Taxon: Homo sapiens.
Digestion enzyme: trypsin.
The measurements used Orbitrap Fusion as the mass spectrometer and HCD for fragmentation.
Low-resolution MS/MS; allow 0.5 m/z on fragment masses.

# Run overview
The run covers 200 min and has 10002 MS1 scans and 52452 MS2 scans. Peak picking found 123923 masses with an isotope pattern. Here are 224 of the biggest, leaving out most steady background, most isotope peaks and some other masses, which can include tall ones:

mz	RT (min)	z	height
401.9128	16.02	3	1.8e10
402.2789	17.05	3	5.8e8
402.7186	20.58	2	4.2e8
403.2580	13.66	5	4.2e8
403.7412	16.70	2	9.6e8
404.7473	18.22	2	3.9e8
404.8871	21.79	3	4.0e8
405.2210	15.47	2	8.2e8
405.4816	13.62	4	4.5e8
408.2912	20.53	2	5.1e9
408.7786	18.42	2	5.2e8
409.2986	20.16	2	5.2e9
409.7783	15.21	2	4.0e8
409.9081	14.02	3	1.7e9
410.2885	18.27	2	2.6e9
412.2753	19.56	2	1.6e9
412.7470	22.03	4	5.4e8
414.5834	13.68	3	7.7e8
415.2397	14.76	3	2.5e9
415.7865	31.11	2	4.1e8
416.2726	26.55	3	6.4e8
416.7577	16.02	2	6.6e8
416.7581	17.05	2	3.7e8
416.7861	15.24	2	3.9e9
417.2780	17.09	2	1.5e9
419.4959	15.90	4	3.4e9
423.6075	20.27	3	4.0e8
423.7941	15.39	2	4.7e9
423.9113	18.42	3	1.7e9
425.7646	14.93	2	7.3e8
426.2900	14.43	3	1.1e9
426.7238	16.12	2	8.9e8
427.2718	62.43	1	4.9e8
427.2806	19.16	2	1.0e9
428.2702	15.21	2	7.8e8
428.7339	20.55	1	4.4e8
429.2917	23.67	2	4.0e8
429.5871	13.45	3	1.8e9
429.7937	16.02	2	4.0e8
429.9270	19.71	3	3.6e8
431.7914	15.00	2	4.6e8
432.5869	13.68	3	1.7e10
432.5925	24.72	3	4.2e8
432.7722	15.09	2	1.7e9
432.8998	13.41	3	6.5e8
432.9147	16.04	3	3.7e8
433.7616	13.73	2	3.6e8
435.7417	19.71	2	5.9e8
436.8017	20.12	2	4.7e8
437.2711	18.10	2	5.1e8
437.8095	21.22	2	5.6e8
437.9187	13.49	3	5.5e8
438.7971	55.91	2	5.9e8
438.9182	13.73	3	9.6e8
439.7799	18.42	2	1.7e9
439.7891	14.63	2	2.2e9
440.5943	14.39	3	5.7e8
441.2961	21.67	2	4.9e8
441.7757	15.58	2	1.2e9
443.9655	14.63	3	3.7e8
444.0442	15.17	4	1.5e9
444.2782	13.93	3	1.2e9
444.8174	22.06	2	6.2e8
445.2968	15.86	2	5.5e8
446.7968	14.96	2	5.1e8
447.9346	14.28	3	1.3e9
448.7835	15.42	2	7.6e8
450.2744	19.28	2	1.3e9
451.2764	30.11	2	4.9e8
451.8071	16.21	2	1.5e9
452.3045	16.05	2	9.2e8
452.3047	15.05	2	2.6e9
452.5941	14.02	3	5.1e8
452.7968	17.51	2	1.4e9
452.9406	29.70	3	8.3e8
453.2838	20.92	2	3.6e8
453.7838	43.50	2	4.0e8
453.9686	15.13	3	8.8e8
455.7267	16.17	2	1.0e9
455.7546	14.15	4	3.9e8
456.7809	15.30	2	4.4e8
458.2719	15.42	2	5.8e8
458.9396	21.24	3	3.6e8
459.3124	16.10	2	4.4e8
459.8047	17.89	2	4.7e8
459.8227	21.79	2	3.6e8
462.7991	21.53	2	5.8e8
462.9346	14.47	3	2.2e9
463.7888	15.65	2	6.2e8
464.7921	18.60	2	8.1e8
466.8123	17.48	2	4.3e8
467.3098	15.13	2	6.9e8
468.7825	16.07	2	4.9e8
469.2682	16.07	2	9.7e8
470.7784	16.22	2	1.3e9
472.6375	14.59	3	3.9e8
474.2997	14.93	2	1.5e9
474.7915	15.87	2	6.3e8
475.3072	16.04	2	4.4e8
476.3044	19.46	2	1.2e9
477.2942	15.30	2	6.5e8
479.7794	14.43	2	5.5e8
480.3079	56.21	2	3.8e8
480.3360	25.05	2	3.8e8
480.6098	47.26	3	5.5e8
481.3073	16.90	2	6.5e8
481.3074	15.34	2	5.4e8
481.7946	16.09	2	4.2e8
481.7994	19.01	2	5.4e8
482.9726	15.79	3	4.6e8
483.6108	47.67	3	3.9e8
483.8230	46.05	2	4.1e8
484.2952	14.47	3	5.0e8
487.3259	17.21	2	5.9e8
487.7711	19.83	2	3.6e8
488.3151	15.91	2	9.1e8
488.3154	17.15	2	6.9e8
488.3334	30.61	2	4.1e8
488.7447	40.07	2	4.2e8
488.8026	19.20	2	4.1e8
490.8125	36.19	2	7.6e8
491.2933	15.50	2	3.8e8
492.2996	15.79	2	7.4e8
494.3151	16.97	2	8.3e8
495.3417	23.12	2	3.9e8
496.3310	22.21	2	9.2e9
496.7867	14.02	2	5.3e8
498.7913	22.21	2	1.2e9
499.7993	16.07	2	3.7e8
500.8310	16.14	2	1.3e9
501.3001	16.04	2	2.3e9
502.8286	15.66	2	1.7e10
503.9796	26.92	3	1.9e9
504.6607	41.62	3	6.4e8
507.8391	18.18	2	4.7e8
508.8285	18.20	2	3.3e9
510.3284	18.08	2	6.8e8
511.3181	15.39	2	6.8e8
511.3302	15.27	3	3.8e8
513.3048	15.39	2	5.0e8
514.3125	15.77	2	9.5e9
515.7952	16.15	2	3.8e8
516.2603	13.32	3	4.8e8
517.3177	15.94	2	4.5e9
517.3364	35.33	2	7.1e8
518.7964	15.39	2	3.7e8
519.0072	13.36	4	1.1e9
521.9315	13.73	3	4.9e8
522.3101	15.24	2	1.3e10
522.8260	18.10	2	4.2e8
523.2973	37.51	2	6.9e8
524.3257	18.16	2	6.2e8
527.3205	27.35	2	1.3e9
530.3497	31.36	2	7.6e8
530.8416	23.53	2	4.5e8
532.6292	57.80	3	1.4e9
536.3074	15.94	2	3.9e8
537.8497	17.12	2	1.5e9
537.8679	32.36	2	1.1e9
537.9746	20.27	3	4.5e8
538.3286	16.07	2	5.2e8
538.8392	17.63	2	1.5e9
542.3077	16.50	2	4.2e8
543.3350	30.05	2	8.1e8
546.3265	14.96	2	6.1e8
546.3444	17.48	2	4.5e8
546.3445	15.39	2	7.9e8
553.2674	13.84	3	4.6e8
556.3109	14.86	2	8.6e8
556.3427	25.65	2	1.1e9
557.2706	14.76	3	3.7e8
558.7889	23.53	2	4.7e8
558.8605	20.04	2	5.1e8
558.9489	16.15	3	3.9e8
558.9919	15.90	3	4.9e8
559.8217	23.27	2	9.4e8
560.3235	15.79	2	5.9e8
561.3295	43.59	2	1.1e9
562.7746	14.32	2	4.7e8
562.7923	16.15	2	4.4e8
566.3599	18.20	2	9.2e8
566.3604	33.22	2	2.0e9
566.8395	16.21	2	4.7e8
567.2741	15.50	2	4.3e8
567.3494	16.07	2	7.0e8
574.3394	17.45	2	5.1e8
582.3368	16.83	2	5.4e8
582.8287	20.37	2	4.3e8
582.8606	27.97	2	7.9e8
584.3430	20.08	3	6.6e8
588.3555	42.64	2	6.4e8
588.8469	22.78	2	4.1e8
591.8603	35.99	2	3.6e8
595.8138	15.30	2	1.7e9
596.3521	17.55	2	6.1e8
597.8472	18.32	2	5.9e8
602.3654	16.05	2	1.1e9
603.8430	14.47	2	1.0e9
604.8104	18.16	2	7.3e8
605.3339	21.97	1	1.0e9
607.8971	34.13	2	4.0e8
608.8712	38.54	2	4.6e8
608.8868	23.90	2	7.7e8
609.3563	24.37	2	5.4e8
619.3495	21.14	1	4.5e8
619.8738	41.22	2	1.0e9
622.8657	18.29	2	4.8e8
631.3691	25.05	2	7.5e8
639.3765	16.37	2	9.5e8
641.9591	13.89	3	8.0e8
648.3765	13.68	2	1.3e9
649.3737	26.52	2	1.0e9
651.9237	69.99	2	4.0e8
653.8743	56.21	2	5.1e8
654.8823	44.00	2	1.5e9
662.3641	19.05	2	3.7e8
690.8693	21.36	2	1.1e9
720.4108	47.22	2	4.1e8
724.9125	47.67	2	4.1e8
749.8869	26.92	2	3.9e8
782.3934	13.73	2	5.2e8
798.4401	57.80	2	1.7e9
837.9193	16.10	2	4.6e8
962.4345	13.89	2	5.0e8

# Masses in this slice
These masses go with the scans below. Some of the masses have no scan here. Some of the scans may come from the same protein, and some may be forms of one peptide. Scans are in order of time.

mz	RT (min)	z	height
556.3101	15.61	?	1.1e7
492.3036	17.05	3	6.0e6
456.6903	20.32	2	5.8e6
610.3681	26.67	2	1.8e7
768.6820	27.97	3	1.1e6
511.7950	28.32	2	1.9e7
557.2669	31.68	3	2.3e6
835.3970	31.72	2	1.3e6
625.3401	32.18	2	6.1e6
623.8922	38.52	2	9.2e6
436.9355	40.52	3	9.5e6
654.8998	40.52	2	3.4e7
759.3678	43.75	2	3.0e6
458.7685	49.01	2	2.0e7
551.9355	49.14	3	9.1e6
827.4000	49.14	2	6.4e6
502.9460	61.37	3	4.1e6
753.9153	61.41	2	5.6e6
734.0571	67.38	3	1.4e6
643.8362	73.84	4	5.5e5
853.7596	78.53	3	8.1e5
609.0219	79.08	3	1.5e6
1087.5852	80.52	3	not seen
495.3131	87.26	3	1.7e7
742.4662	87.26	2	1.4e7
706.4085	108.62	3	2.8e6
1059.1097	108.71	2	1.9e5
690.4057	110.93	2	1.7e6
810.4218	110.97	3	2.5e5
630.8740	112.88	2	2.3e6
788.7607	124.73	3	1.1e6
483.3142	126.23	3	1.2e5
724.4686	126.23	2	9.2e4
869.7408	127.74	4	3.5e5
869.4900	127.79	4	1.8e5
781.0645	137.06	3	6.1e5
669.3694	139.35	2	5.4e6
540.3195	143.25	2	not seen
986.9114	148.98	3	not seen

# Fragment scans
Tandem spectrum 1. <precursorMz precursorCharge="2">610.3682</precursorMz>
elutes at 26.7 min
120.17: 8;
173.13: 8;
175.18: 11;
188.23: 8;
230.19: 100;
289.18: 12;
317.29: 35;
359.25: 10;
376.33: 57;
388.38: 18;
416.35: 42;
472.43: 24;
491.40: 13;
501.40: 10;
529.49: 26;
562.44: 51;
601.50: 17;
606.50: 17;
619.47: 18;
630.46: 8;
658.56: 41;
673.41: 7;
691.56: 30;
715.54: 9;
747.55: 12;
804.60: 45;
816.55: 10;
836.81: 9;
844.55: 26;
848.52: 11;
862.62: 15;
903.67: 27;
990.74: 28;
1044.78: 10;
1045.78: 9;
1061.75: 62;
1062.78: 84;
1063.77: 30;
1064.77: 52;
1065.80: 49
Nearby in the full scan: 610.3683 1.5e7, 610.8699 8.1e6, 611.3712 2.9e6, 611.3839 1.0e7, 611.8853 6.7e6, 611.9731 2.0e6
Possible peptides:
1) [TMT6plex]-SVLEGEK[TMT6plex]: 0.99
Peak assignments: a1 = 289.18 | b1 = 317.29 | y1 = 376.33 | a2 = 388.38 | b2 = 416.35 | a3 = 501.40 | b3 = 529.49 | y3 = 562.44 | precursor-H2O(2+) = 601.50 | a4 = 630.46 | b4 = 658.56 | y4-H2O = 673.41 | y4 = 691.56 | b5 = 715.54 | y5 = 804.60 | a6 = 816.55 | b6 = 844.55 | y6 = 903.67

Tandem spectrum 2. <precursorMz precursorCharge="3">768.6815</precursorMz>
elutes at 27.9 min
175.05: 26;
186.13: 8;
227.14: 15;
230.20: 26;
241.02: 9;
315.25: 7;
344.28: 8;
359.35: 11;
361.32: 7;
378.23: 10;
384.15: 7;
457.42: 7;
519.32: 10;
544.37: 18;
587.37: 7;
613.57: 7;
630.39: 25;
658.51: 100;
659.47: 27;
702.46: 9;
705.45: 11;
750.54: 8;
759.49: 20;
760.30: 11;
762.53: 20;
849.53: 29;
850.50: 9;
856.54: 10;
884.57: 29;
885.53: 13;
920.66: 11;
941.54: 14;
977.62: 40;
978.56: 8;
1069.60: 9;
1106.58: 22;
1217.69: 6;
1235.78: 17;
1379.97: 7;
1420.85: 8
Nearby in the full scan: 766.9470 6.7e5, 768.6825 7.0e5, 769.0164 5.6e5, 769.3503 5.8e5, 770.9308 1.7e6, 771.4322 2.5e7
Possible peptides:
1) [TMT6plex]-EAGGNPEGQEEGASGGESAWR: 0.99
Peak assignments: y2-NH3 = 344.28 | b1 = 359.35 | y2 = 361.32 | y4 = 519.32 | b4 = 544.37 | y5-H2O = 630.39 | b5 = 658.51 | b5 iso1 = 659.47 | y6 = 705.45 | y7 = 762.53 | y8 = 849.53 | y8 iso1 = 850.50 | a7 = 856.54 | b7 = 884.57 | b7 iso1 = 885.53 | y9 = 920.66 | b8 = 941.54 | y10 = 977.62 | y10 iso1 = 978.56 | b9 = 1069.60 | y11 = 1106.58 | y12-H2O = 1217.69 | y12 = 1235.78 | y14 = 1420.85

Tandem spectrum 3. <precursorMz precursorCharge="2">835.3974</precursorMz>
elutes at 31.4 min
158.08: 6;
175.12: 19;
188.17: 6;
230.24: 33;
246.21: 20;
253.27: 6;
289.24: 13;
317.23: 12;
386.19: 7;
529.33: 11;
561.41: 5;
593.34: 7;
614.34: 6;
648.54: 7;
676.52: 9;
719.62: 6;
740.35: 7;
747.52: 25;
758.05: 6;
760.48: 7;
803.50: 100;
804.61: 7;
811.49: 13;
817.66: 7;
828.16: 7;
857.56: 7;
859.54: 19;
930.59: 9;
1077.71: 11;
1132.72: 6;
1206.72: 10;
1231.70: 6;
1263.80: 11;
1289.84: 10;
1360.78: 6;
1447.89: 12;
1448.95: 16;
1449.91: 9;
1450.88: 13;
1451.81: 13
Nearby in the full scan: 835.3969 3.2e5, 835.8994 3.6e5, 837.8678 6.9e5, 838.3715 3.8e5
Possible peptides:
1) [TMT6plex]-SM[Oxidation]EFAPC[Carbamidomethyl]QVEAR: 0.99
Peak assignments: y1-NH3 = 158.08 | y1 = 175.12 | y2 = 246.21 | a1 = 289.24 | b1 = 317.23 | b3 = 593.34 | b4 = 740.35 | b5 = 811.49 | y7 = 859.54 | y8 = 930.59 | y9 = 1077.71 | y10 = 1206.72

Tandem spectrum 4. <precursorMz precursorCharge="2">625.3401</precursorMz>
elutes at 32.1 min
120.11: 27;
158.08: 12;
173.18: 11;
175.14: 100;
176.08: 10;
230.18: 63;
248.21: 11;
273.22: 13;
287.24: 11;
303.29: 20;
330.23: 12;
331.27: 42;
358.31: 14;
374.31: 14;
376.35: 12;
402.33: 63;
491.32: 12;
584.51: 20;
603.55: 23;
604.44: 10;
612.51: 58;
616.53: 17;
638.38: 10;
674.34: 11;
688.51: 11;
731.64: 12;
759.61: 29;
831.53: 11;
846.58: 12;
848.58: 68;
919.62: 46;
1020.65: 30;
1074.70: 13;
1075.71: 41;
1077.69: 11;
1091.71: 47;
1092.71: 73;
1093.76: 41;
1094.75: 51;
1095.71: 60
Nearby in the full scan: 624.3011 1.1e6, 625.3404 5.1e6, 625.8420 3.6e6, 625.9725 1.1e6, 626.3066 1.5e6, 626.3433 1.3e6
Possible peptides:
1) [TMT6plex]-TAPLFSNDR: 0.99
Peak assignments: F immonium = 120.11 | y1 = 175.14 | y2-NH3 = 273.22 | a1 = 303.29 | b1 = 331.27 | a2 = 374.31 | y6(2+) = 376.35 | b2 = 402.33 | y4 = 491.32 | a4 = 584.51 | b4 = 612.51 | precursor-H2O(2+) = 616.53 | y5 = 638.38 | b5 = 759.61 | y7-NH3 = 831.53 | b6 = 846.58 | y7 = 848.58 | y8 = 919.62 | b8 = 1075.71

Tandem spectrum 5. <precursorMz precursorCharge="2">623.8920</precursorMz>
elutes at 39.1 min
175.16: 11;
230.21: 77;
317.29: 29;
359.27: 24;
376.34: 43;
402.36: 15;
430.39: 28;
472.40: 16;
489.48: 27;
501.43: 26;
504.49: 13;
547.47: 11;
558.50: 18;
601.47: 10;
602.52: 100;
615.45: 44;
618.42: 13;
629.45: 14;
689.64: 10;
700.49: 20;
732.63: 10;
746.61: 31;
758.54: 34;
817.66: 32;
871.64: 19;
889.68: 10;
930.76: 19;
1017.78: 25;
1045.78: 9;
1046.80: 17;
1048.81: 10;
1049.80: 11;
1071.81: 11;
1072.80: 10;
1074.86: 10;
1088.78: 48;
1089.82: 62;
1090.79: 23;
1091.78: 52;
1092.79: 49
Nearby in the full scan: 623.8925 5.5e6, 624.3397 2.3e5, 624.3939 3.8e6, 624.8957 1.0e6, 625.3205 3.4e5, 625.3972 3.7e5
Possible peptides:
1) [TMT6plex]-SLAGAELK[TMT6plex]: 0.99
Peak assignments: b1 = 317.29 | y1-NH3 = 359.27 | y1 = 376.34 | a2 = 402.36 | b2 = 430.39 | y2-NH3 = 472.40 | y2 = 489.48 | b3 = 501.43 | b4 = 558.50 | y3-NH3 or a5 = 601.47 | y3 = 618.42 | b5 = 629.45 | y4 = 689.64 | y5 = 746.61 | b6 = 758.54 | y6 = 817.66 | b7 = 871.64 | y7 = 930.76

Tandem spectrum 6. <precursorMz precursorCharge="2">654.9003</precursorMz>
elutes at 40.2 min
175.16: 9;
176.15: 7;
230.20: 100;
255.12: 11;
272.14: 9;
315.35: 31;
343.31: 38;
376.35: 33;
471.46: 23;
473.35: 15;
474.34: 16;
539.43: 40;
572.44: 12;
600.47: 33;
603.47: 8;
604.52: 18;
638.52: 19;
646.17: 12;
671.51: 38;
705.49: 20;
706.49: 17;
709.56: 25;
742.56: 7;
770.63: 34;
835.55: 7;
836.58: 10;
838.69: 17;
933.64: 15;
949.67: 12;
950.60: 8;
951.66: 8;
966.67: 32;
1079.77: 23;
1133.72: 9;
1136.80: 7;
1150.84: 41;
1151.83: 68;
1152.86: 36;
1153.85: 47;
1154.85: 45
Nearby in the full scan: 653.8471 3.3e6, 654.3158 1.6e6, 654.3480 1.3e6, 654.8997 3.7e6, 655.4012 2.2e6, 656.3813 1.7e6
Possible peptides:
1) [TMT6plex]-IQEAVYK[TMT6plex]: 0.99
Peak assignments: a1 = 315.35 | b1 = 343.31 | y1 = 376.35 | b2 = 471.46 | y2 = 539.43 | a3 = 572.44 | b3 = 600.47 | y3 = 638.52 | precursor-H2O(2+) = 646.17 | b4 = 671.51 | y4 = 709.56 | a5 = 742.56 | b5 = 770.63 | y5 = 838.69 | b6 = 933.64 | y6-NH3 = 949.67 | y6-NH3 iso1 = 950.60 | y6 = 966.67

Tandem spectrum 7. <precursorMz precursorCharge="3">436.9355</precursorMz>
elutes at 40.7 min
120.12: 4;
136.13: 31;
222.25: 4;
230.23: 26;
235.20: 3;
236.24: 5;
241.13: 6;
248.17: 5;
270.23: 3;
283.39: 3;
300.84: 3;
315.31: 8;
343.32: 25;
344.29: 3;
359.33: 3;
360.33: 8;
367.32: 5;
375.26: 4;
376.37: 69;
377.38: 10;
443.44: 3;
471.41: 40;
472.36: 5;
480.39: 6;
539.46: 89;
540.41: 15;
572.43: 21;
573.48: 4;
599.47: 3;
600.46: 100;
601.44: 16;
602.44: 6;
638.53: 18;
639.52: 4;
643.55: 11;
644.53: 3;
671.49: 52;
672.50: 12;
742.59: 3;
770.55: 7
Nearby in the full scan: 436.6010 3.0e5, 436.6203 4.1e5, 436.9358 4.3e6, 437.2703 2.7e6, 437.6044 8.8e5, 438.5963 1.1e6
The same neutral mass as scan 6, at another charge. The peaks in common include that scan's b1, b2, b3, b4, b5, y1, y2 and y3.
Possible peptides:
1) [TMT6plex]-IQEAVYK[TMT6plex]: 0.99
Peak assignments: Y immonium = 136.13 | y2(2+) = 270.23 | a1 = 315.31 | b1 = 343.32 | y1-NH3 = 359.33 | y1 = 376.37 | y1 iso1 = 377.38 | a2 = 443.44 | b2 = 471.41 | b2 iso1 = 472.36 | y2 = 539.46 | y2 iso1 = 540.41 | a3 = 572.43 | b3 = 600.46 | b3 iso1 = 601.44 | y3 = 638.53 | y3 iso1 = 639.52 | b4 = 671.49 | b4 iso1 = 672.50 | b5 = 770.55

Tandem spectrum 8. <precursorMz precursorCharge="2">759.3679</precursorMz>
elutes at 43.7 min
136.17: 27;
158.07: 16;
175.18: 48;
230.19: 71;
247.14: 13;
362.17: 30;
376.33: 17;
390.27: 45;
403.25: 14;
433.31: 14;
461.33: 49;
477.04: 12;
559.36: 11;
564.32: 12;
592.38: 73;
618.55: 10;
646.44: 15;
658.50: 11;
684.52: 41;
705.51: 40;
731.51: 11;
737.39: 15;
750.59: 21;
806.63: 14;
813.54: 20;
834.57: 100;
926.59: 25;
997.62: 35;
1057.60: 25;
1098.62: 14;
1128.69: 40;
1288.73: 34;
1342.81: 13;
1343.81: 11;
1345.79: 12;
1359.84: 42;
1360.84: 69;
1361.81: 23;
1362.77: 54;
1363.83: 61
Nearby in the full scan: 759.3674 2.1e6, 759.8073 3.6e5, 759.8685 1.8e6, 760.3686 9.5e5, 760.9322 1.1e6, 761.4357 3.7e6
Possible peptides:
1) [TMT6plex]-C[Carbamidomethyl]AMLEYTTGSR: 0.99
Peak assignments: Y immonium = 136.17 | y1 = 175.18 | b1 = 390.27 | y4-NH3 = 403.25 | a2 = 433.31 | b2 = 461.33 | a3 = 564.32 | b3 = 592.38 | y6 = 684.52 | b4 = 705.51 | precursor-H2O(2+) = 750.59 | y7 = 813.54 | b5 = 834.57 | y8 = 926.59 | b6 = 997.62 | y9 = 1057.60 | b7 = 1098.62 | y10 = 1128.69

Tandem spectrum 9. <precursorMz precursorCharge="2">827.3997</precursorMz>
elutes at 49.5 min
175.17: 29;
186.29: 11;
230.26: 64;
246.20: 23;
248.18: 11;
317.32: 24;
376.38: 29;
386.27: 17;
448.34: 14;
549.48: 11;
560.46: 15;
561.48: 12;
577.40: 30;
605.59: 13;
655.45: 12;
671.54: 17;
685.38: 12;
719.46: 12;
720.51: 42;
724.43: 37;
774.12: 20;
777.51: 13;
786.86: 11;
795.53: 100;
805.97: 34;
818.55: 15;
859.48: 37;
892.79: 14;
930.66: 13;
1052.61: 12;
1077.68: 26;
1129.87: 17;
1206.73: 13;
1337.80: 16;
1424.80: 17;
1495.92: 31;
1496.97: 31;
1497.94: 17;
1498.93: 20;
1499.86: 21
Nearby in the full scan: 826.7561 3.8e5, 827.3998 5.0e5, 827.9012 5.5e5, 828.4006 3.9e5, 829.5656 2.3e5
Compared with scan 3, this peptide measures about 16.00 Da lighter. Shared peaks include scan 3's b1, y1, y2, y7, y8, y9 and y10. Shifted by that mass: scan 3's b3 to 577.40, b4 to 724.43, b5 to 795.53.
Possible peptides:
1) [TMT6plex]-SMEFAPC[Carbamidomethyl]QVEAR: 0.99
Peak assignments: y1 = 175.17 | y2 = 246.20 | b1 = 317.32 | b2 = 448.34 | a3 = 549.48 | b3 = 577.40 | b4 = 724.43 | b5-H2O = 777.51 | b5 = 795.53 | precursor-H2O(2+) = 818.55 | y7 = 859.48 | y8 = 930.66 | b7 = 1052.61 | y9 = 1077.68 | y10 = 1206.73 | y11 = 1337.80

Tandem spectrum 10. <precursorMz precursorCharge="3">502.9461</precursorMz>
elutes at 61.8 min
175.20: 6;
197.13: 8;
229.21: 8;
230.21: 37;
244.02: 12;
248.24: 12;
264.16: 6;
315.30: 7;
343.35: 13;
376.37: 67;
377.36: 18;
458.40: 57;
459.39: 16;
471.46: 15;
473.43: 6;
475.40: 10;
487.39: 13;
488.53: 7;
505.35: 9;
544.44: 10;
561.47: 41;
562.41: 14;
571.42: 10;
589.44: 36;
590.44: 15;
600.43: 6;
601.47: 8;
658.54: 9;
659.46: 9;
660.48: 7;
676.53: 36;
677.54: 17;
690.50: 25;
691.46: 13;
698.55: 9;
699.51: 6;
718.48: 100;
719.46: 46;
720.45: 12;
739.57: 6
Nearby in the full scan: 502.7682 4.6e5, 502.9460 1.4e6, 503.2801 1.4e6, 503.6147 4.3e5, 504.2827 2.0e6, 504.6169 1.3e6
Possible peptides:
1) [TMT6plex]-LDMEIDGQK[TMT6plex]: 0.99
Peak assignments: a1 = 315.30 | b1 = 343.35 | y1 = 376.37 | y1 iso1 = 377.36 | b2 = 458.40 | b2 iso1 = 459.39 | y2-NH3 = 487.39 | y3-NH3 = 544.44 | y3 = 561.47 | y3 iso1 = 562.41 | b3-H2O = 571.42 | b3 = 589.44 | b3 iso1 = 590.44 | y4 = 676.53 | y4 iso1 = 677.54 | b4 = 718.48 | b4 iso1 = 719.46

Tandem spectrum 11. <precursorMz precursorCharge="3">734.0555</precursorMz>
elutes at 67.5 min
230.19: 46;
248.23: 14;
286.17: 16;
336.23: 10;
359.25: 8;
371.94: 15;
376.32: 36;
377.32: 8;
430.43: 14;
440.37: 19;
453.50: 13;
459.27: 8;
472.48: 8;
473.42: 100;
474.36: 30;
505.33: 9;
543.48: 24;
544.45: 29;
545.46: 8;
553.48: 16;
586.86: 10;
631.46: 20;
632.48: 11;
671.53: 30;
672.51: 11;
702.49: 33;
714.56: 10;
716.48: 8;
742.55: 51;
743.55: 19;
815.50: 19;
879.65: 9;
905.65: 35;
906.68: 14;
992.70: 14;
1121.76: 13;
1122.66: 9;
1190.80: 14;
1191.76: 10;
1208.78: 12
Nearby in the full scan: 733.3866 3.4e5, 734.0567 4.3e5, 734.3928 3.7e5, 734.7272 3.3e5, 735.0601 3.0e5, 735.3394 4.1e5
Possible peptides:
1) [TMT6plex]-EAIQAYSESLM[Oxidation]TSAPK[TMT6plex]: 0.99
Peak assignments: b1 = 359.25 | b5(2+) = 371.94 | y1 = 376.32 | y1 iso1 = 377.32 | b2 = 430.43 | y6(2+) = 440.37 | b6(2+) = 453.50 | y2 = 473.42 | y2 iso1 = 474.36 | b3 = 543.48 | y3 = 544.45 | y3 iso1 = 545.46 | y4 = 631.46 | b4 = 671.53 | b4 iso1 = 672.51 | y5-H2O or a5 = 714.56 | b5 = 742.55 | b5 iso1 = 743.55 | y6 = 879.65 | b6 = 905.65 | b6 iso1 = 906.68 | y7 or b7 = 992.70 | b8 = 1121.76 | b8 iso1 = 1122.66 | y9-H2O or b9-H2O = 1190.80 | y9 or b9 = 1208.78

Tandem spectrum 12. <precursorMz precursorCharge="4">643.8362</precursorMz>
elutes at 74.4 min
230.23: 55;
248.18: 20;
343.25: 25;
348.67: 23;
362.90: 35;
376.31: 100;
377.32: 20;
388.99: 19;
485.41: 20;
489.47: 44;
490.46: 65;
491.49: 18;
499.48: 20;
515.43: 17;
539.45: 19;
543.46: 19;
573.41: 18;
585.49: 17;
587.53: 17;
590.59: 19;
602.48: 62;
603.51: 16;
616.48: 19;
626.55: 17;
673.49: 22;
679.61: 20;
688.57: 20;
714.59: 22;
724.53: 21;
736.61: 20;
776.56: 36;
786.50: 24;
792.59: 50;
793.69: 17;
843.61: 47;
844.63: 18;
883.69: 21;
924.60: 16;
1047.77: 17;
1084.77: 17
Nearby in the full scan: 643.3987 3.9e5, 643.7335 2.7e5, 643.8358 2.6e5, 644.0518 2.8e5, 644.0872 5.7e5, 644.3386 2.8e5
Possible peptides:
1) [TMT6plex]-IFPHLC[Carbamidomethyl]SLC[Carbamidomethyl]NVEC[Carbamidomethyl]SHLK[TMT6plex]: 0.99
Peak assignments: b1 = 343.25 | b4(2+) = 362.90 | y1 = 376.31 | y1 iso1 = 377.32 | y2 = 489.47 | b2 = 490.46 | b2 iso1 = 491.49 | b6(2+) = 499.48 | b3 = 587.53 | b8-H2O(2+) = 590.59 | y3 = 626.55 | b9(2+) or y9-H2O(2+) = 679.61 | y9(2+) = 688.57 | b4 = 724.53 | b10(2+) = 736.61

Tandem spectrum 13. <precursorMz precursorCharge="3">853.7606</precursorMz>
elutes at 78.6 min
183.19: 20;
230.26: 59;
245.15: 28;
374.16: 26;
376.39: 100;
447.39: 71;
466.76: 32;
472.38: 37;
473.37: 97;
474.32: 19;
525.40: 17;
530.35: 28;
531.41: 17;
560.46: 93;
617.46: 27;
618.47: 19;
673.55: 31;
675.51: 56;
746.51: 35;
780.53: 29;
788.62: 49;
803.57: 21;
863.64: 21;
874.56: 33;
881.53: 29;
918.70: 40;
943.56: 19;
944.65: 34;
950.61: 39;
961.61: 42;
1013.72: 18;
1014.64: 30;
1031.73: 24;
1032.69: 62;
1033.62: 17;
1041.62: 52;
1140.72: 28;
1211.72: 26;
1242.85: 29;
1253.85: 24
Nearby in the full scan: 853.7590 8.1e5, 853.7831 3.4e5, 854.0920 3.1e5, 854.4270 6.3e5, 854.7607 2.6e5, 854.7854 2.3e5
Possible peptides:
1) [TMT6plex]-DQGSYTC[Carbamidomethyl]VASTELDQDLAK[TMT6plex]: 0.99
Peak assignments: y1 = 376.39 | y2 = 447.39 | b2 = 473.37 | b2 iso1 = 474.32 | b3 = 530.35 | y3 = 560.46 | b4 = 617.46 | y4 = 675.51 | b5 = 780.53 | y5 = 803.57 | b6 = 881.53 | y6 = 918.70 | y7-H2O = 1013.72 | y7-NH3 = 1014.64 | y7 = 1031.73 | b7 = 1041.62 | b8 = 1140.72 | b9 = 1211.72

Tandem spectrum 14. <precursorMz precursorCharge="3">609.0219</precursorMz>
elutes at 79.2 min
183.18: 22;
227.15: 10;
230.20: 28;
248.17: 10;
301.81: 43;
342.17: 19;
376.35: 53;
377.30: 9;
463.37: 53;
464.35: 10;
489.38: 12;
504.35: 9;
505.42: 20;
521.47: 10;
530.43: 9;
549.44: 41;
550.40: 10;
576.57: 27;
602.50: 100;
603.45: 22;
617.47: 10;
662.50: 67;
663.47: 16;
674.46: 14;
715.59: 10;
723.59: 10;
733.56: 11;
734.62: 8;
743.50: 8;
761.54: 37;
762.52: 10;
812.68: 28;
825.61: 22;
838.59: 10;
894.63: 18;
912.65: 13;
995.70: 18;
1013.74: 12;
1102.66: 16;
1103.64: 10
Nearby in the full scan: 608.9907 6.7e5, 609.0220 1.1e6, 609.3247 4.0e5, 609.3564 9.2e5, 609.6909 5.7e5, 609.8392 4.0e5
Possible peptides:
1) [TMT6plex]-YGVIYSTPLPEK[TMT6plex]: 0.99
Peak assignments: y3(2+) = 301.81 | y1 = 376.35 | y1 iso1 = 377.30 | y2 = 505.42 | a3 = 521.47 | b3 = 549.44 | b3 iso1 = 550.40 | y3 = 602.50 | y3 iso1 = 603.45 | b4 = 662.50 | b4 iso1 = 663.47 | y4 = 715.59 | y5 = 812.68 | b5 = 825.61 | b6-H2O = 894.63 | b6 = 912.65 | b7-H2O = 995.70 | b7 = 1013.74

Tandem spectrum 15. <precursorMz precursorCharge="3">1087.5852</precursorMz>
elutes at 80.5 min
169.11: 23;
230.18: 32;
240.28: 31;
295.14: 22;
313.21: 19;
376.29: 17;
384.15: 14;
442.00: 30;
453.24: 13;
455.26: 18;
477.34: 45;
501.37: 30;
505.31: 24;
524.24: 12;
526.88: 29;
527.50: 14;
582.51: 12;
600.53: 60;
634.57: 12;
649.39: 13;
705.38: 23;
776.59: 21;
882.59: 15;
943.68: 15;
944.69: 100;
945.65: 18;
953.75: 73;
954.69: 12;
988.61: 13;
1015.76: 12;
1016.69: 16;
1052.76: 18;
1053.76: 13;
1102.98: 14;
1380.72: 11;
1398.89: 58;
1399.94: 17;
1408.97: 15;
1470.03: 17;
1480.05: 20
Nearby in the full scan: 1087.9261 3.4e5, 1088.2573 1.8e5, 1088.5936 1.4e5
Possible peptides:
1) [TMT6plex]-LASVPAGGAVAVS[Formyl]AAPGSAAPAAGSAPAAAEEK[TMT6plex]: 0.45
2) [TMT6plex]-LASVPAGGAVAVSAAPGS[Formyl]AAPAAGSAPAAAEEK[TMT6plex]: 0.30
Same sequence; the site is what is uncertain.
Peak assignments, assuming the first: y1 = 376.29 | b8(2+) = 442.00 | b9(2+) = 477.34 | b3 = 501.37 | y2 = 505.31 | b4-H2O = 582.51 | b4 = 600.53 | y3 = 634.57 | y4 = 705.38 | y5 = 776.59 | b8 = 882.59 | y7 = 944.69 | y7 iso1 = 945.65 | b9 = 953.75 | b9 iso1 = 954.69 | y8 = 1015.76 | b10 = 1052.76 | b10 iso1 = 1053.76 | y30(2+) or y13-H2O = 1380.72 | y13 = 1398.89 | y13 iso1 = 1399.94 | b14 = 1408.97 | y14 = 1470.03 | b15 = 1480.05

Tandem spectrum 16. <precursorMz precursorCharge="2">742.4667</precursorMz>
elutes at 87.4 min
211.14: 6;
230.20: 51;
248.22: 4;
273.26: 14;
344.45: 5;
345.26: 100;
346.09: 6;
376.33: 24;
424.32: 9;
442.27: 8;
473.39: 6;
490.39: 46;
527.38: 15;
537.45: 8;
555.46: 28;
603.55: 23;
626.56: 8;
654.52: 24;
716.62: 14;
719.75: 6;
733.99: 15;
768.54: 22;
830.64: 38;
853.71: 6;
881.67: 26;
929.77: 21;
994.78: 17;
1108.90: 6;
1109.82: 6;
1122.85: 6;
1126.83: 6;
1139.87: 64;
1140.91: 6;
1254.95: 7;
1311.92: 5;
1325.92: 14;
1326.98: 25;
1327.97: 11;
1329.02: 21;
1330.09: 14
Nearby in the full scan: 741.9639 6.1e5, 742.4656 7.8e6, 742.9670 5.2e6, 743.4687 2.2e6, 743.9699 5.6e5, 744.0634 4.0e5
Possible peptides:
1) [TMT6plex]-DPLVNLINK[TMT6plex]: 0.99
Peak assignments: b1 = 345.26 | y1 = 376.33 | b2-H2O = 424.32 | b2 = 442.27 | y2-NH3 = 473.39 | y2 = 490.39 | a3 = 527.38 | b3-H2O = 537.45 | b3 = 555.46 | y3 = 603.55 | a4 = 626.56 | b4 = 654.52 | y4 = 716.62 | b5 = 768.54 | y5 = 830.64 | a6 = 853.71 | b6 = 881.67 | y6 = 929.77 | b7 = 994.78 | b8 = 1108.90 | y8-NH3 = 1122.85 | y8 = 1139.87 | y8 iso1 = 1140.91

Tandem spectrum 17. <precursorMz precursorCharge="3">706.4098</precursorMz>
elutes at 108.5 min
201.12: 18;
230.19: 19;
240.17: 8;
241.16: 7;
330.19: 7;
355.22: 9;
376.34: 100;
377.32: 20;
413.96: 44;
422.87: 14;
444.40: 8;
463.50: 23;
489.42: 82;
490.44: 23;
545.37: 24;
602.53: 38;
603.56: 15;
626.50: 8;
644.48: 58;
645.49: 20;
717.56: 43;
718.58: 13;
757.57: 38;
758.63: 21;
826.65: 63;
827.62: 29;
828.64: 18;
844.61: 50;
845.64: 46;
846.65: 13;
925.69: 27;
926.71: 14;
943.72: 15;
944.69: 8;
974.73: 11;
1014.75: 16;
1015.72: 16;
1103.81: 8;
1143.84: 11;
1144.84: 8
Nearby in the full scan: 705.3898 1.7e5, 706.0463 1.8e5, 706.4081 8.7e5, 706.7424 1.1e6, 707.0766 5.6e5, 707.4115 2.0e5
Possible peptides:
1) [TMT6plex]-DVTVLSVAEEQDLLK[TMT6plex]: 0.99
Peak assignments: y1 = 376.34 | y1 iso1 = 377.32 | b6(2+) = 422.87 | b2 = 444.40 | b7-H2O(2+) = 463.50 | y2 = 489.42 | y2 iso1 = 490.44 | b3 = 545.37 | y3 = 602.53 | y3 iso1 = 603.56 | b4-H2O = 626.50 | b4 = 644.48 | b4 iso1 = 645.49 | y4 = 717.56 | y4 iso1 = 718.58 | b5 = 757.57 | b6-H2O = 826.65 | b6 = 844.61 | y5 = 845.64 | y5 iso1 = 846.65 | b7-H2O = 925.69 | b7-H2O iso1 = 926.71 | b7 = 943.72 | b7 iso1 = 944.69 | y6 = 974.73 | b8 = 1014.75 | y7 = 1103.81 | b9 = 1143.84 | b9 iso1 = 1144.84

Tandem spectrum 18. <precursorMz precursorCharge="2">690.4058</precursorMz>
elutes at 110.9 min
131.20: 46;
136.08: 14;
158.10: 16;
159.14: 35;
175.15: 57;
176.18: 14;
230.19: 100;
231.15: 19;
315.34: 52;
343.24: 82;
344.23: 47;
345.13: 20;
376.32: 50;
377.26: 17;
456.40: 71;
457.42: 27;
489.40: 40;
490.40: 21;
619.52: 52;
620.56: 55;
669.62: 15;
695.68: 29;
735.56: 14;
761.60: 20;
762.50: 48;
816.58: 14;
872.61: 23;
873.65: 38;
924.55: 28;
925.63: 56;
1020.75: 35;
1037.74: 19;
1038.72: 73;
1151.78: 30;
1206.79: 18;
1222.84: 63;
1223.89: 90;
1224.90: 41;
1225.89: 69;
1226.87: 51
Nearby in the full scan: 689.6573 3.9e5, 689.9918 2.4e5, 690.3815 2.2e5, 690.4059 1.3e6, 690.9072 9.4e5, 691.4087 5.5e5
Possible peptides:
1) [TMT6plex]-LIYPVGFWR: 0.99
Peak assignments: Y immonium = 136.08 | y1-NH3 = 158.10 | W immonium = 159.14 | y1 = 175.15 | a1 = 315.34 | b1 or y2-H2O = 343.24 | b2 = 456.40 | b2 iso1 = 457.42 | b3 = 619.52 | y6 = 761.60 | b6 = 872.61 | y7 = 924.55 | y8 = 1037.74

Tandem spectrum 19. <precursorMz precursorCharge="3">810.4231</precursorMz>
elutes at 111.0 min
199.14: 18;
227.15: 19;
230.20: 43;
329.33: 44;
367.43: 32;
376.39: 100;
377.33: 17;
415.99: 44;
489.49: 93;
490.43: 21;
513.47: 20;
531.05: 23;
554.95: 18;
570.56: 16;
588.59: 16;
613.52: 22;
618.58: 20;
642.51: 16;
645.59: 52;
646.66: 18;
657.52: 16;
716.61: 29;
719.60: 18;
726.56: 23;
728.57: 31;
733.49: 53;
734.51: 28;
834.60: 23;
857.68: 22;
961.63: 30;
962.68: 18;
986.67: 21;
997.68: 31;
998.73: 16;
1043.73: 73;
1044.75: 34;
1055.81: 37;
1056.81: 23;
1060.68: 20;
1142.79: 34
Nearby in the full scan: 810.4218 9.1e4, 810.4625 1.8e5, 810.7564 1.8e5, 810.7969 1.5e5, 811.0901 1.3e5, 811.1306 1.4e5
Possible peptides:
1) [TMT6plex]-VPFC[Carbamidomethyl]PMVGSEVYS[Formyl]TEIK[TMT6plex]: 0.85
Peak assignments: b1 = 329.33 | b4(2+) = 367.43 | y1 = 376.39 | y1 iso1 = 377.33 | b5(2+) = 415.99 | y2 = 489.49 | y2 iso1 = 490.43 | b7(2+) = 531.05 | y8(2+) = 613.52 | y3 = 618.58 | y4 = 719.60 | b4 = 733.49 | b4 iso1 = 734.51 | y5 = 834.60 | b6 = 961.63 | b6 iso1 = 962.68 | y6 = 997.68 | y6 iso1 = 998.73 | b7 = 1060.68

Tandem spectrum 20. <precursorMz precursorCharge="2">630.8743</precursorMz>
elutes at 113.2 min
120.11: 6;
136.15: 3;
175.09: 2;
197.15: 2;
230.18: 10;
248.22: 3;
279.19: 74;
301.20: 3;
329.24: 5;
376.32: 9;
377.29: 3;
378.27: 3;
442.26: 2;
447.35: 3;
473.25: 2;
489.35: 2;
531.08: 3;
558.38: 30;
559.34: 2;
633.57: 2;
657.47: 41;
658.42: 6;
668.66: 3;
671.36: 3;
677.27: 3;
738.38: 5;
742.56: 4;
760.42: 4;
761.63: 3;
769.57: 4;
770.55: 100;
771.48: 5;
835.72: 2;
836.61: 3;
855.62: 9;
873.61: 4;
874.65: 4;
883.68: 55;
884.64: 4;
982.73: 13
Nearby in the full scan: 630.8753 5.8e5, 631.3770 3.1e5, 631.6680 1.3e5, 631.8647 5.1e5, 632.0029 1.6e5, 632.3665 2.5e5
Possible peptides:
1) [TMT6plex]-VNDVLIVPY: 0.99
Peak assignments: Y immonium = 136.15 | y2 = 279.19 | b1 = 329.24 | y3 = 378.27 | b3 = 558.38 | b3 iso1 = 559.34 | b4 = 657.47 | b4 iso1 = 658.42 | a5 = 742.56 | b5 = 770.55 | b5 iso1 = 771.48 | a6 = 855.62 | b6 = 883.68 | b6 iso1 = 884.64 | b7 = 982.73

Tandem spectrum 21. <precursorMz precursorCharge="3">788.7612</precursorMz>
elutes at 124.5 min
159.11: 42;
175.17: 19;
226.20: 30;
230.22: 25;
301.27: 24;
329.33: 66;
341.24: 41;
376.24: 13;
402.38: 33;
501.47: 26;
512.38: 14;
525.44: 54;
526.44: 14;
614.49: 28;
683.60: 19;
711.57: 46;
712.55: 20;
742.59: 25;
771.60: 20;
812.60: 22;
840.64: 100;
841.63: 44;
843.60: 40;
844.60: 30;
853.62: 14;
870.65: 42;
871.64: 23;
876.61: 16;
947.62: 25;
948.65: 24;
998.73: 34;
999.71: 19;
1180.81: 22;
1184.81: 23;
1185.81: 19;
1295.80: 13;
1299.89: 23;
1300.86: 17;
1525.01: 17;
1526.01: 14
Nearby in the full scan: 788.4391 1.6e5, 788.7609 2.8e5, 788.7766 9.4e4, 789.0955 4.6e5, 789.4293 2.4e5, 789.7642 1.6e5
Possible peptides:
1) [TMT6plex]-VPVWEPQDWQQQLVNIR: 0.99
Peak assignments: W immonium = 159.11 | y1 = 175.17 | a1 = 301.27 | b1 = 329.33 | y3 = 402.38 | y4 = 501.47 | b3 = 525.44 | b3 iso1 = 526.44 | y5 = 614.49 | a4 = 683.60 | b4 = 711.57 | b4 iso1 = 712.55 | y6 = 742.59 | b5 = 840.64 | b5 iso1 = 841.63 | y7-NH3 = 853.62 | y7 = 870.65 | y7 iso1 = 871.64 | y8 = 998.73 | y8 iso1 = 999.71 | b8 = 1180.81 | y9 = 1184.81 | y9 iso1 = 1185.81 | y10 = 1299.89 | y10 iso1 = 1300.86 | y12 = 1525.01 | y12 iso1 = 1526.01

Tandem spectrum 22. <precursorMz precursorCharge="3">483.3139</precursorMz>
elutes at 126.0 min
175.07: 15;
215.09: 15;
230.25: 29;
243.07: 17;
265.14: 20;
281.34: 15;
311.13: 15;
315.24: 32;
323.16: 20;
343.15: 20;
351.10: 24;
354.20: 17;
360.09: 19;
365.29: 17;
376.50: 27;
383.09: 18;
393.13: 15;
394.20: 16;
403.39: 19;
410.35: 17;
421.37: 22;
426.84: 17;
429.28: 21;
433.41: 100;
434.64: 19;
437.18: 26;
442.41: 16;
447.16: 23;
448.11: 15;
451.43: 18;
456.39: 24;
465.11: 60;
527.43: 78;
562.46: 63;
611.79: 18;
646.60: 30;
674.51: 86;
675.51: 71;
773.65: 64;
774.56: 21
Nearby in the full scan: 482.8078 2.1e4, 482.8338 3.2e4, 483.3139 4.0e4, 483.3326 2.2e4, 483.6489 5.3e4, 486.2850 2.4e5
Possible peptides:
1) [TMT6plex]-IIAFVLEGK[TMT6plex]: 0.99
Peak assignments: a1 = 315.24 | y2 = 433.41 | b2 = 456.39 | b3 = 527.43 | y3 = 562.46 | b4 = 674.51 | b5 = 773.65

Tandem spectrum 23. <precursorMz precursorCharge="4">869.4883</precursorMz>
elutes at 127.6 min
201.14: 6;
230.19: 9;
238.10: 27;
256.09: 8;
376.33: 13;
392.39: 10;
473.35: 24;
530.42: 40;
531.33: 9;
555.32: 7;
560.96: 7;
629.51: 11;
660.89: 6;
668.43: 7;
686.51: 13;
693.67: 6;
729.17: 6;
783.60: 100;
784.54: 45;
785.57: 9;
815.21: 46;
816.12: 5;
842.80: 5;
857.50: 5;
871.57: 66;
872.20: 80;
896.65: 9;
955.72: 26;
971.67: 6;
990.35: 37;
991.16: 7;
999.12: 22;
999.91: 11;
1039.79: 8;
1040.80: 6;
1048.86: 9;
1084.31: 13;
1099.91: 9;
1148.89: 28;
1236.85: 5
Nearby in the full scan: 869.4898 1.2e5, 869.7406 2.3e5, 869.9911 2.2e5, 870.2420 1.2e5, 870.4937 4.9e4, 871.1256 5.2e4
Possible peptides:
1) [TMT6plex]-QTSAILQQHYGGDIPASVAELVALPGVGPK[TMT6plex]: 0.99
Peak assignments: b2(2+) = 230.19 | y1 = 376.33 | y6(2+) = 392.39 | y2 = 473.35 | y3 = 530.42 | y3 iso1 = 531.33 | y4 = 629.51 | y5-H2O = 668.43 | y5 = 686.51 | b11(2+) = 729.17 | y6 = 783.60 | y6 iso1 = 784.54 | b13(2+) = 815.21 | b14(2+) = 871.57 | y7 = 896.65 | b16(2+) = 955.72 | b7 = 971.67 | b17-H2O(2+) = 990.35 | b17(2+) = 999.12 | b18-H2O(2+) = 1039.79 | b18(2+) = 1048.86 | b19(2+) = 1084.31 | b20(2+) = 1148.89 | b9 = 1236.85

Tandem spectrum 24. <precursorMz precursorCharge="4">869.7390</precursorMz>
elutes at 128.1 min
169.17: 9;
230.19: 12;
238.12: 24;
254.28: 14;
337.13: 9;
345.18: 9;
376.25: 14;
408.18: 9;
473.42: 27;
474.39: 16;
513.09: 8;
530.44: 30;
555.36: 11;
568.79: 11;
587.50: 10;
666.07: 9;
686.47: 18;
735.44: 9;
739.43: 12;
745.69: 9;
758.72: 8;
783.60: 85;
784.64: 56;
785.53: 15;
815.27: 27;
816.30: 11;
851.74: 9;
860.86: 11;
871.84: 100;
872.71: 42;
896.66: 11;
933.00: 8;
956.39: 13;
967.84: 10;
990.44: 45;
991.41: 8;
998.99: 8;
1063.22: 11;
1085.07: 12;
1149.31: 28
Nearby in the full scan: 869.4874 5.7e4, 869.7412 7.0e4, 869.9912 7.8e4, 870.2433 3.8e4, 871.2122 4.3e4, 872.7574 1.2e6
Possible peptides:
1) [TMT6plex]-QTSAILQQHYGGDIPASVAELVALPGVGPK[TMT6plex] with an M+1 precursor: 0.75
2) [TMT6plex]-QTSAILQQ[Deamidated]HYGGDIPASVAELVALPGVGPK[TMT6plex]: 0.05
3) [TMT6plex]-QTSAILQ[Deamidated]QHYGGDIPASVAELVALPGVGPK[TMT6plex]: 0.05
Peak assignments, assuming the first: y1 = 376.25 | y2 = 473.42 | y3 = 530.44 | y5 = 686.47 | y6 = 783.60 | y6 iso1 = 784.64 | b13(2+) = 815.27 | b14(2+) = 871.84 | y7 = 896.66 | b17-H2O(2+) or b17-NH3(2+) = 990.44 | b17(2+) = 998.99

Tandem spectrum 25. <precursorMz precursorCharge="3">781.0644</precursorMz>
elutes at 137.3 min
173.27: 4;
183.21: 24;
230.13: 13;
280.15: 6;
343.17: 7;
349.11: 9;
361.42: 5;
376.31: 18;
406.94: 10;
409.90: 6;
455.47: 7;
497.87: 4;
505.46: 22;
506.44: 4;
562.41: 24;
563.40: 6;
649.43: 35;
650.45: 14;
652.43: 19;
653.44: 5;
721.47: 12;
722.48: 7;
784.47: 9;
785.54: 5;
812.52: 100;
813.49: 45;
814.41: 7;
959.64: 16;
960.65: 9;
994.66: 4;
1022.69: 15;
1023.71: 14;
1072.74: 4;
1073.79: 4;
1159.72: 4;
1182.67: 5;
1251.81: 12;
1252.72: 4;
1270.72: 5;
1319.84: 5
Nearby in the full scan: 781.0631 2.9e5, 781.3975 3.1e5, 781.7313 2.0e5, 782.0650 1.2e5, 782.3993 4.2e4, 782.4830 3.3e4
Possible peptides:
1) [TMT6plex]-AGFFC[Carbamidomethyl]PIC[Carbamidomethyl]SLFYSGEK[TMT6plex]: 0.99
Peak assignments: y1 = 376.31 | y5(2+) or b5(2+) = 406.94 | b6(2+) = 455.47 | y2 = 505.46 | y2 iso1 = 506.44 | y3 = 562.41 | y3 iso1 = 563.40 | y4 = 649.43 | y4 iso1 = 650.45 | b4 = 652.43 | b4 iso1 = 653.44 | a5 = 784.47 | y5 or b5 = 812.52 | y6 = 959.64 | y6 iso1 = 960.65 | a7 = 994.66 | b7 = 1022.69 | y7 = 1072.74 | y7 iso1 = 1073.79 | y8 = 1159.72 | b8 = 1182.67 | y9 = 1319.84

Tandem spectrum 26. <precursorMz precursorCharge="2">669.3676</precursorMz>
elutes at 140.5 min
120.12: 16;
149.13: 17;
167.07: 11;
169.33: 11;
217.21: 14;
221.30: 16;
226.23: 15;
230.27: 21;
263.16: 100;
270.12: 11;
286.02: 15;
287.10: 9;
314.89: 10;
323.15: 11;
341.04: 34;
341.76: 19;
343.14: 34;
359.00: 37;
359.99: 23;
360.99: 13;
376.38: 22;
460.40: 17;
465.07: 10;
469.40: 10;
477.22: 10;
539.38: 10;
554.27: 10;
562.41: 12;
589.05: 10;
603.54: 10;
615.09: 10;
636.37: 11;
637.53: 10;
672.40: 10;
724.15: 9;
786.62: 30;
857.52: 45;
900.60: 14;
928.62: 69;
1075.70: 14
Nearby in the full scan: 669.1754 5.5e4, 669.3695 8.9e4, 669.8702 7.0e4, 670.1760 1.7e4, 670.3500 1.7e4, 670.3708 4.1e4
Possible peptides: unknown

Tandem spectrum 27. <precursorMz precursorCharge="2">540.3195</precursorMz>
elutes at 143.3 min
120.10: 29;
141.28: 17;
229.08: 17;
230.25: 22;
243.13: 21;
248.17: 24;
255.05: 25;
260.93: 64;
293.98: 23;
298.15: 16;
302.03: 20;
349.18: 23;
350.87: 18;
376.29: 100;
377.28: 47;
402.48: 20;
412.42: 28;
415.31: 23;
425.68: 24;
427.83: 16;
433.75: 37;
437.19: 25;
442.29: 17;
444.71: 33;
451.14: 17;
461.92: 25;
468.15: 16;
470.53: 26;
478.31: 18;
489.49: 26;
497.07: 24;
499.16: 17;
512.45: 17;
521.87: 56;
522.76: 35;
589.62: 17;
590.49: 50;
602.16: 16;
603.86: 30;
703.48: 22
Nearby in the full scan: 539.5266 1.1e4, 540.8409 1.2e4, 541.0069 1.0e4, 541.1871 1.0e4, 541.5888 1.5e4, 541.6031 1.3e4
Possible peptides:
1) [TMT6plex]-M[Oxidation]VGGGGK[TMT6plex]: 0.95
Peak assignments: a1 = 349.18 | y1 = 376.29 | y2-H2O = 415.31 | b4 = 590.49 | y6 = 703.48

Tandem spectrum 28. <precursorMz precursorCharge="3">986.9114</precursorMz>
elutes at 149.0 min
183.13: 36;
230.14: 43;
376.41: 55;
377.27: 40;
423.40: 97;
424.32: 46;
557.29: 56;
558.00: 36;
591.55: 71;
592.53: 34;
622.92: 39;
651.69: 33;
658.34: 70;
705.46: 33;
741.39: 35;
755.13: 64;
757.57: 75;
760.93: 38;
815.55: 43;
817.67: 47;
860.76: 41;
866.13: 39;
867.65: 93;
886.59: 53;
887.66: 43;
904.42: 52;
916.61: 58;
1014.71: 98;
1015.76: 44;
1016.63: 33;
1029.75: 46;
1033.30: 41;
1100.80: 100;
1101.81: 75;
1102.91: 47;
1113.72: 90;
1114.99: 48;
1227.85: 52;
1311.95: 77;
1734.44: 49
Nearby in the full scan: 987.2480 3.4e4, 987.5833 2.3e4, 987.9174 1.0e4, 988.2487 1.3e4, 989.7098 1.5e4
Possible peptides:
1) [TMT6plex]-DLVTVEQVLPPVEPIPLGELSQK[TMT6plex]: 0.90
Peak assignments: y1 = 376.41 | y3 = 591.55 | y3 iso1 = 592.53 | b4 = 658.34 | b5 = 757.57 | b12(2+) = 760.93 | b6 = 886.59 | b7 = 1014.71 | b7 iso1 = 1015.76 | y8 = 1100.80 | b8 = 1113.72

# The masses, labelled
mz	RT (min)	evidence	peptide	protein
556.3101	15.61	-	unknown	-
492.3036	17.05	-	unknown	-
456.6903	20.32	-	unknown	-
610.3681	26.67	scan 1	[TMT6plex]-SVLEGEK[TMT6plex]	SOAT1
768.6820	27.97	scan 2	[TMT6plex]-EAGGNPEGQEEGASGGESAWR	FAM83F
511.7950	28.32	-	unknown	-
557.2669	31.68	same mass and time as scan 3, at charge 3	[TMT6plex]-SM[Oxidation]EFAPC[Carbamidomethyl]QVEAR	NUP210
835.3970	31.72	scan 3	[TMT6plex]-SM[Oxidation]EFAPC[Carbamidomethyl]QVEAR	NUP210
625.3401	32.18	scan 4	[TMT6plex]-TAPLFSNDR	ANKLE2
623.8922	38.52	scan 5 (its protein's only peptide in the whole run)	[TMT6plex]-SLAGAELK[TMT6plex]	QSOX2 (rests on one peptide)
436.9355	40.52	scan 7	[TMT6plex]-IQEAVYK[TMT6plex]	NUP210
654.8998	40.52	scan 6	[TMT6plex]-IQEAVYK[TMT6plex]	NUP210
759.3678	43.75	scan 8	[TMT6plex]-C[Carbamidomethyl]AMLEYTTGSR	GTF3C1
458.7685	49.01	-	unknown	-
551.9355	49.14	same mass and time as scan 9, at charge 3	[TMT6plex]-SMEFAPC[Carbamidomethyl]QVEAR	NUP210
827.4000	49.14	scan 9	[TMT6plex]-SMEFAPC[Carbamidomethyl]QVEAR	NUP210
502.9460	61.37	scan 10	[TMT6plex]-LDMEIDGQK[TMT6plex]	SMARCB1
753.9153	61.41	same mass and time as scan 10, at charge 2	[TMT6plex]-LDMEIDGQK[TMT6plex]	SMARCB1
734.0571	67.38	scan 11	[TMT6plex]-EAIQAYSESLM[Oxidation]TSAPK[TMT6plex]	SCARB1 (or a close relative)
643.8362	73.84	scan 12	[TMT6plex]-IFPHLC[Carbamidomethyl]SLC[Carbamidomethyl]NVEC[Carbamidomethyl]SHLK[TMT6plex]	ZNF638
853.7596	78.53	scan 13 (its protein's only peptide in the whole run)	[TMT6plex]-DQGSYTC[Carbamidomethyl]VASTELDQDLAK[TMT6plex]	NFASC (rests on one peptide)
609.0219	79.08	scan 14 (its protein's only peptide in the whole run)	[TMT6plex]-YGVIYSTPLPEK[TMT6plex]	KLF3 (rests on one peptide)
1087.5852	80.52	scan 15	[TMT6plex]-LASVPAGGAVAVS[Formyl]AAPGSAAPAAGSAPAAAEEK[TMT6plex] (only a guess)	RPLP2, if the peptide is right
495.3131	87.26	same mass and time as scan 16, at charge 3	[TMT6plex]-DPLVNLINK[TMT6plex]	SCARB1 (or a close relative)
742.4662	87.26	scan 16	[TMT6plex]-DPLVNLINK[TMT6plex]	SCARB1 (or a close relative)
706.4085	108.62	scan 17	[TMT6plex]-DVTVLSVAEEQDLLK[TMT6plex]	ZNF638
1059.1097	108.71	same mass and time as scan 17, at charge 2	[TMT6plex]-DVTVLSVAEEQDLLK[TMT6plex]	ZNF638
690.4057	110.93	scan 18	[TMT6plex]-LIYPVGFWR	NTHL1
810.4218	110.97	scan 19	[TMT6plex]-VPFC[Carbamidomethyl]PMVGSEVYS[Formyl]TEIK[TMT6plex]	RUVBL1
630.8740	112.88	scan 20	[TMT6plex]-VNDVLIVPY	ZNF638
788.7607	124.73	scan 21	[TMT6plex]-VPVWEPQDWQQQLVNIR	NTHL1
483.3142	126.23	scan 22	[TMT6plex]-IIAFVLEGK[TMT6plex]	TGOLN2
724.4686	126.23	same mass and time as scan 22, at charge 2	[TMT6plex]-IIAFVLEGK[TMT6plex]	TGOLN2
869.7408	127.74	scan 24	[TMT6plex]-QTSAILQQHYGGDIPASVAELVALPGVGPK[TMT6plex] with an M+1 precursor (modification uncertain)	NTHL1
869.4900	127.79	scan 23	[TMT6plex]-QTSAILQQHYGGDIPASVAELVALPGVGPK[TMT6plex]	NTHL1
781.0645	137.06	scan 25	[TMT6plex]-AGFFC[Carbamidomethyl]PIC[Carbamidomethyl]SLFYSGEK[TMT6plex]	ZNF638
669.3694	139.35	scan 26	unknown	-
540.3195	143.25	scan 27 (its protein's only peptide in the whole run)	[TMT6plex]-M[Oxidation]VGGGGK[TMT6plex]	HPF1 (rests on one peptide)
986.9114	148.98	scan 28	[TMT6plex]-DLVTVEQVLPPVEPIPLGELSQK[TMT6plex]	FAM83F

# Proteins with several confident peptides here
- Scans 2 and 28: 2 peptides of Protein FAM83F (FAM83F, Q8NEG4). These scans cover residues 350-370 and 377-399 of its 500 residues.
- Scans 3, 6, 7 and 9: 2 peptides of Nuclear pore membrane glycoprotein 210 (NUP210, Q8TEM1). These scans cover residues 222-228 and 537-548 of its 1887 residues.
- Scans 11 and 16: 2 peptides of Isoform 1 of Scavenger receptor class B member 1 (SCARB1, Q8WTV0-2). These scans cover residues 185-193 and 485-500 of its 509 residues. Each could also come from a close relative.
- Scans 12, 17, 20 and 25: 4 peptides of Zinc finger protein 638 (ZNF638, Q14966). These scans cover residues 423-439, 703-711, 1662-1676 and 1926-1941 of its 1978 residues.
- Scans 18, 21, 23 and 24: 3 peptides of Endonuclease III-like protein 1 (NTHL1, P78549). These scans cover residues 76-92, 167-175 and 183-212 of its 304 residues.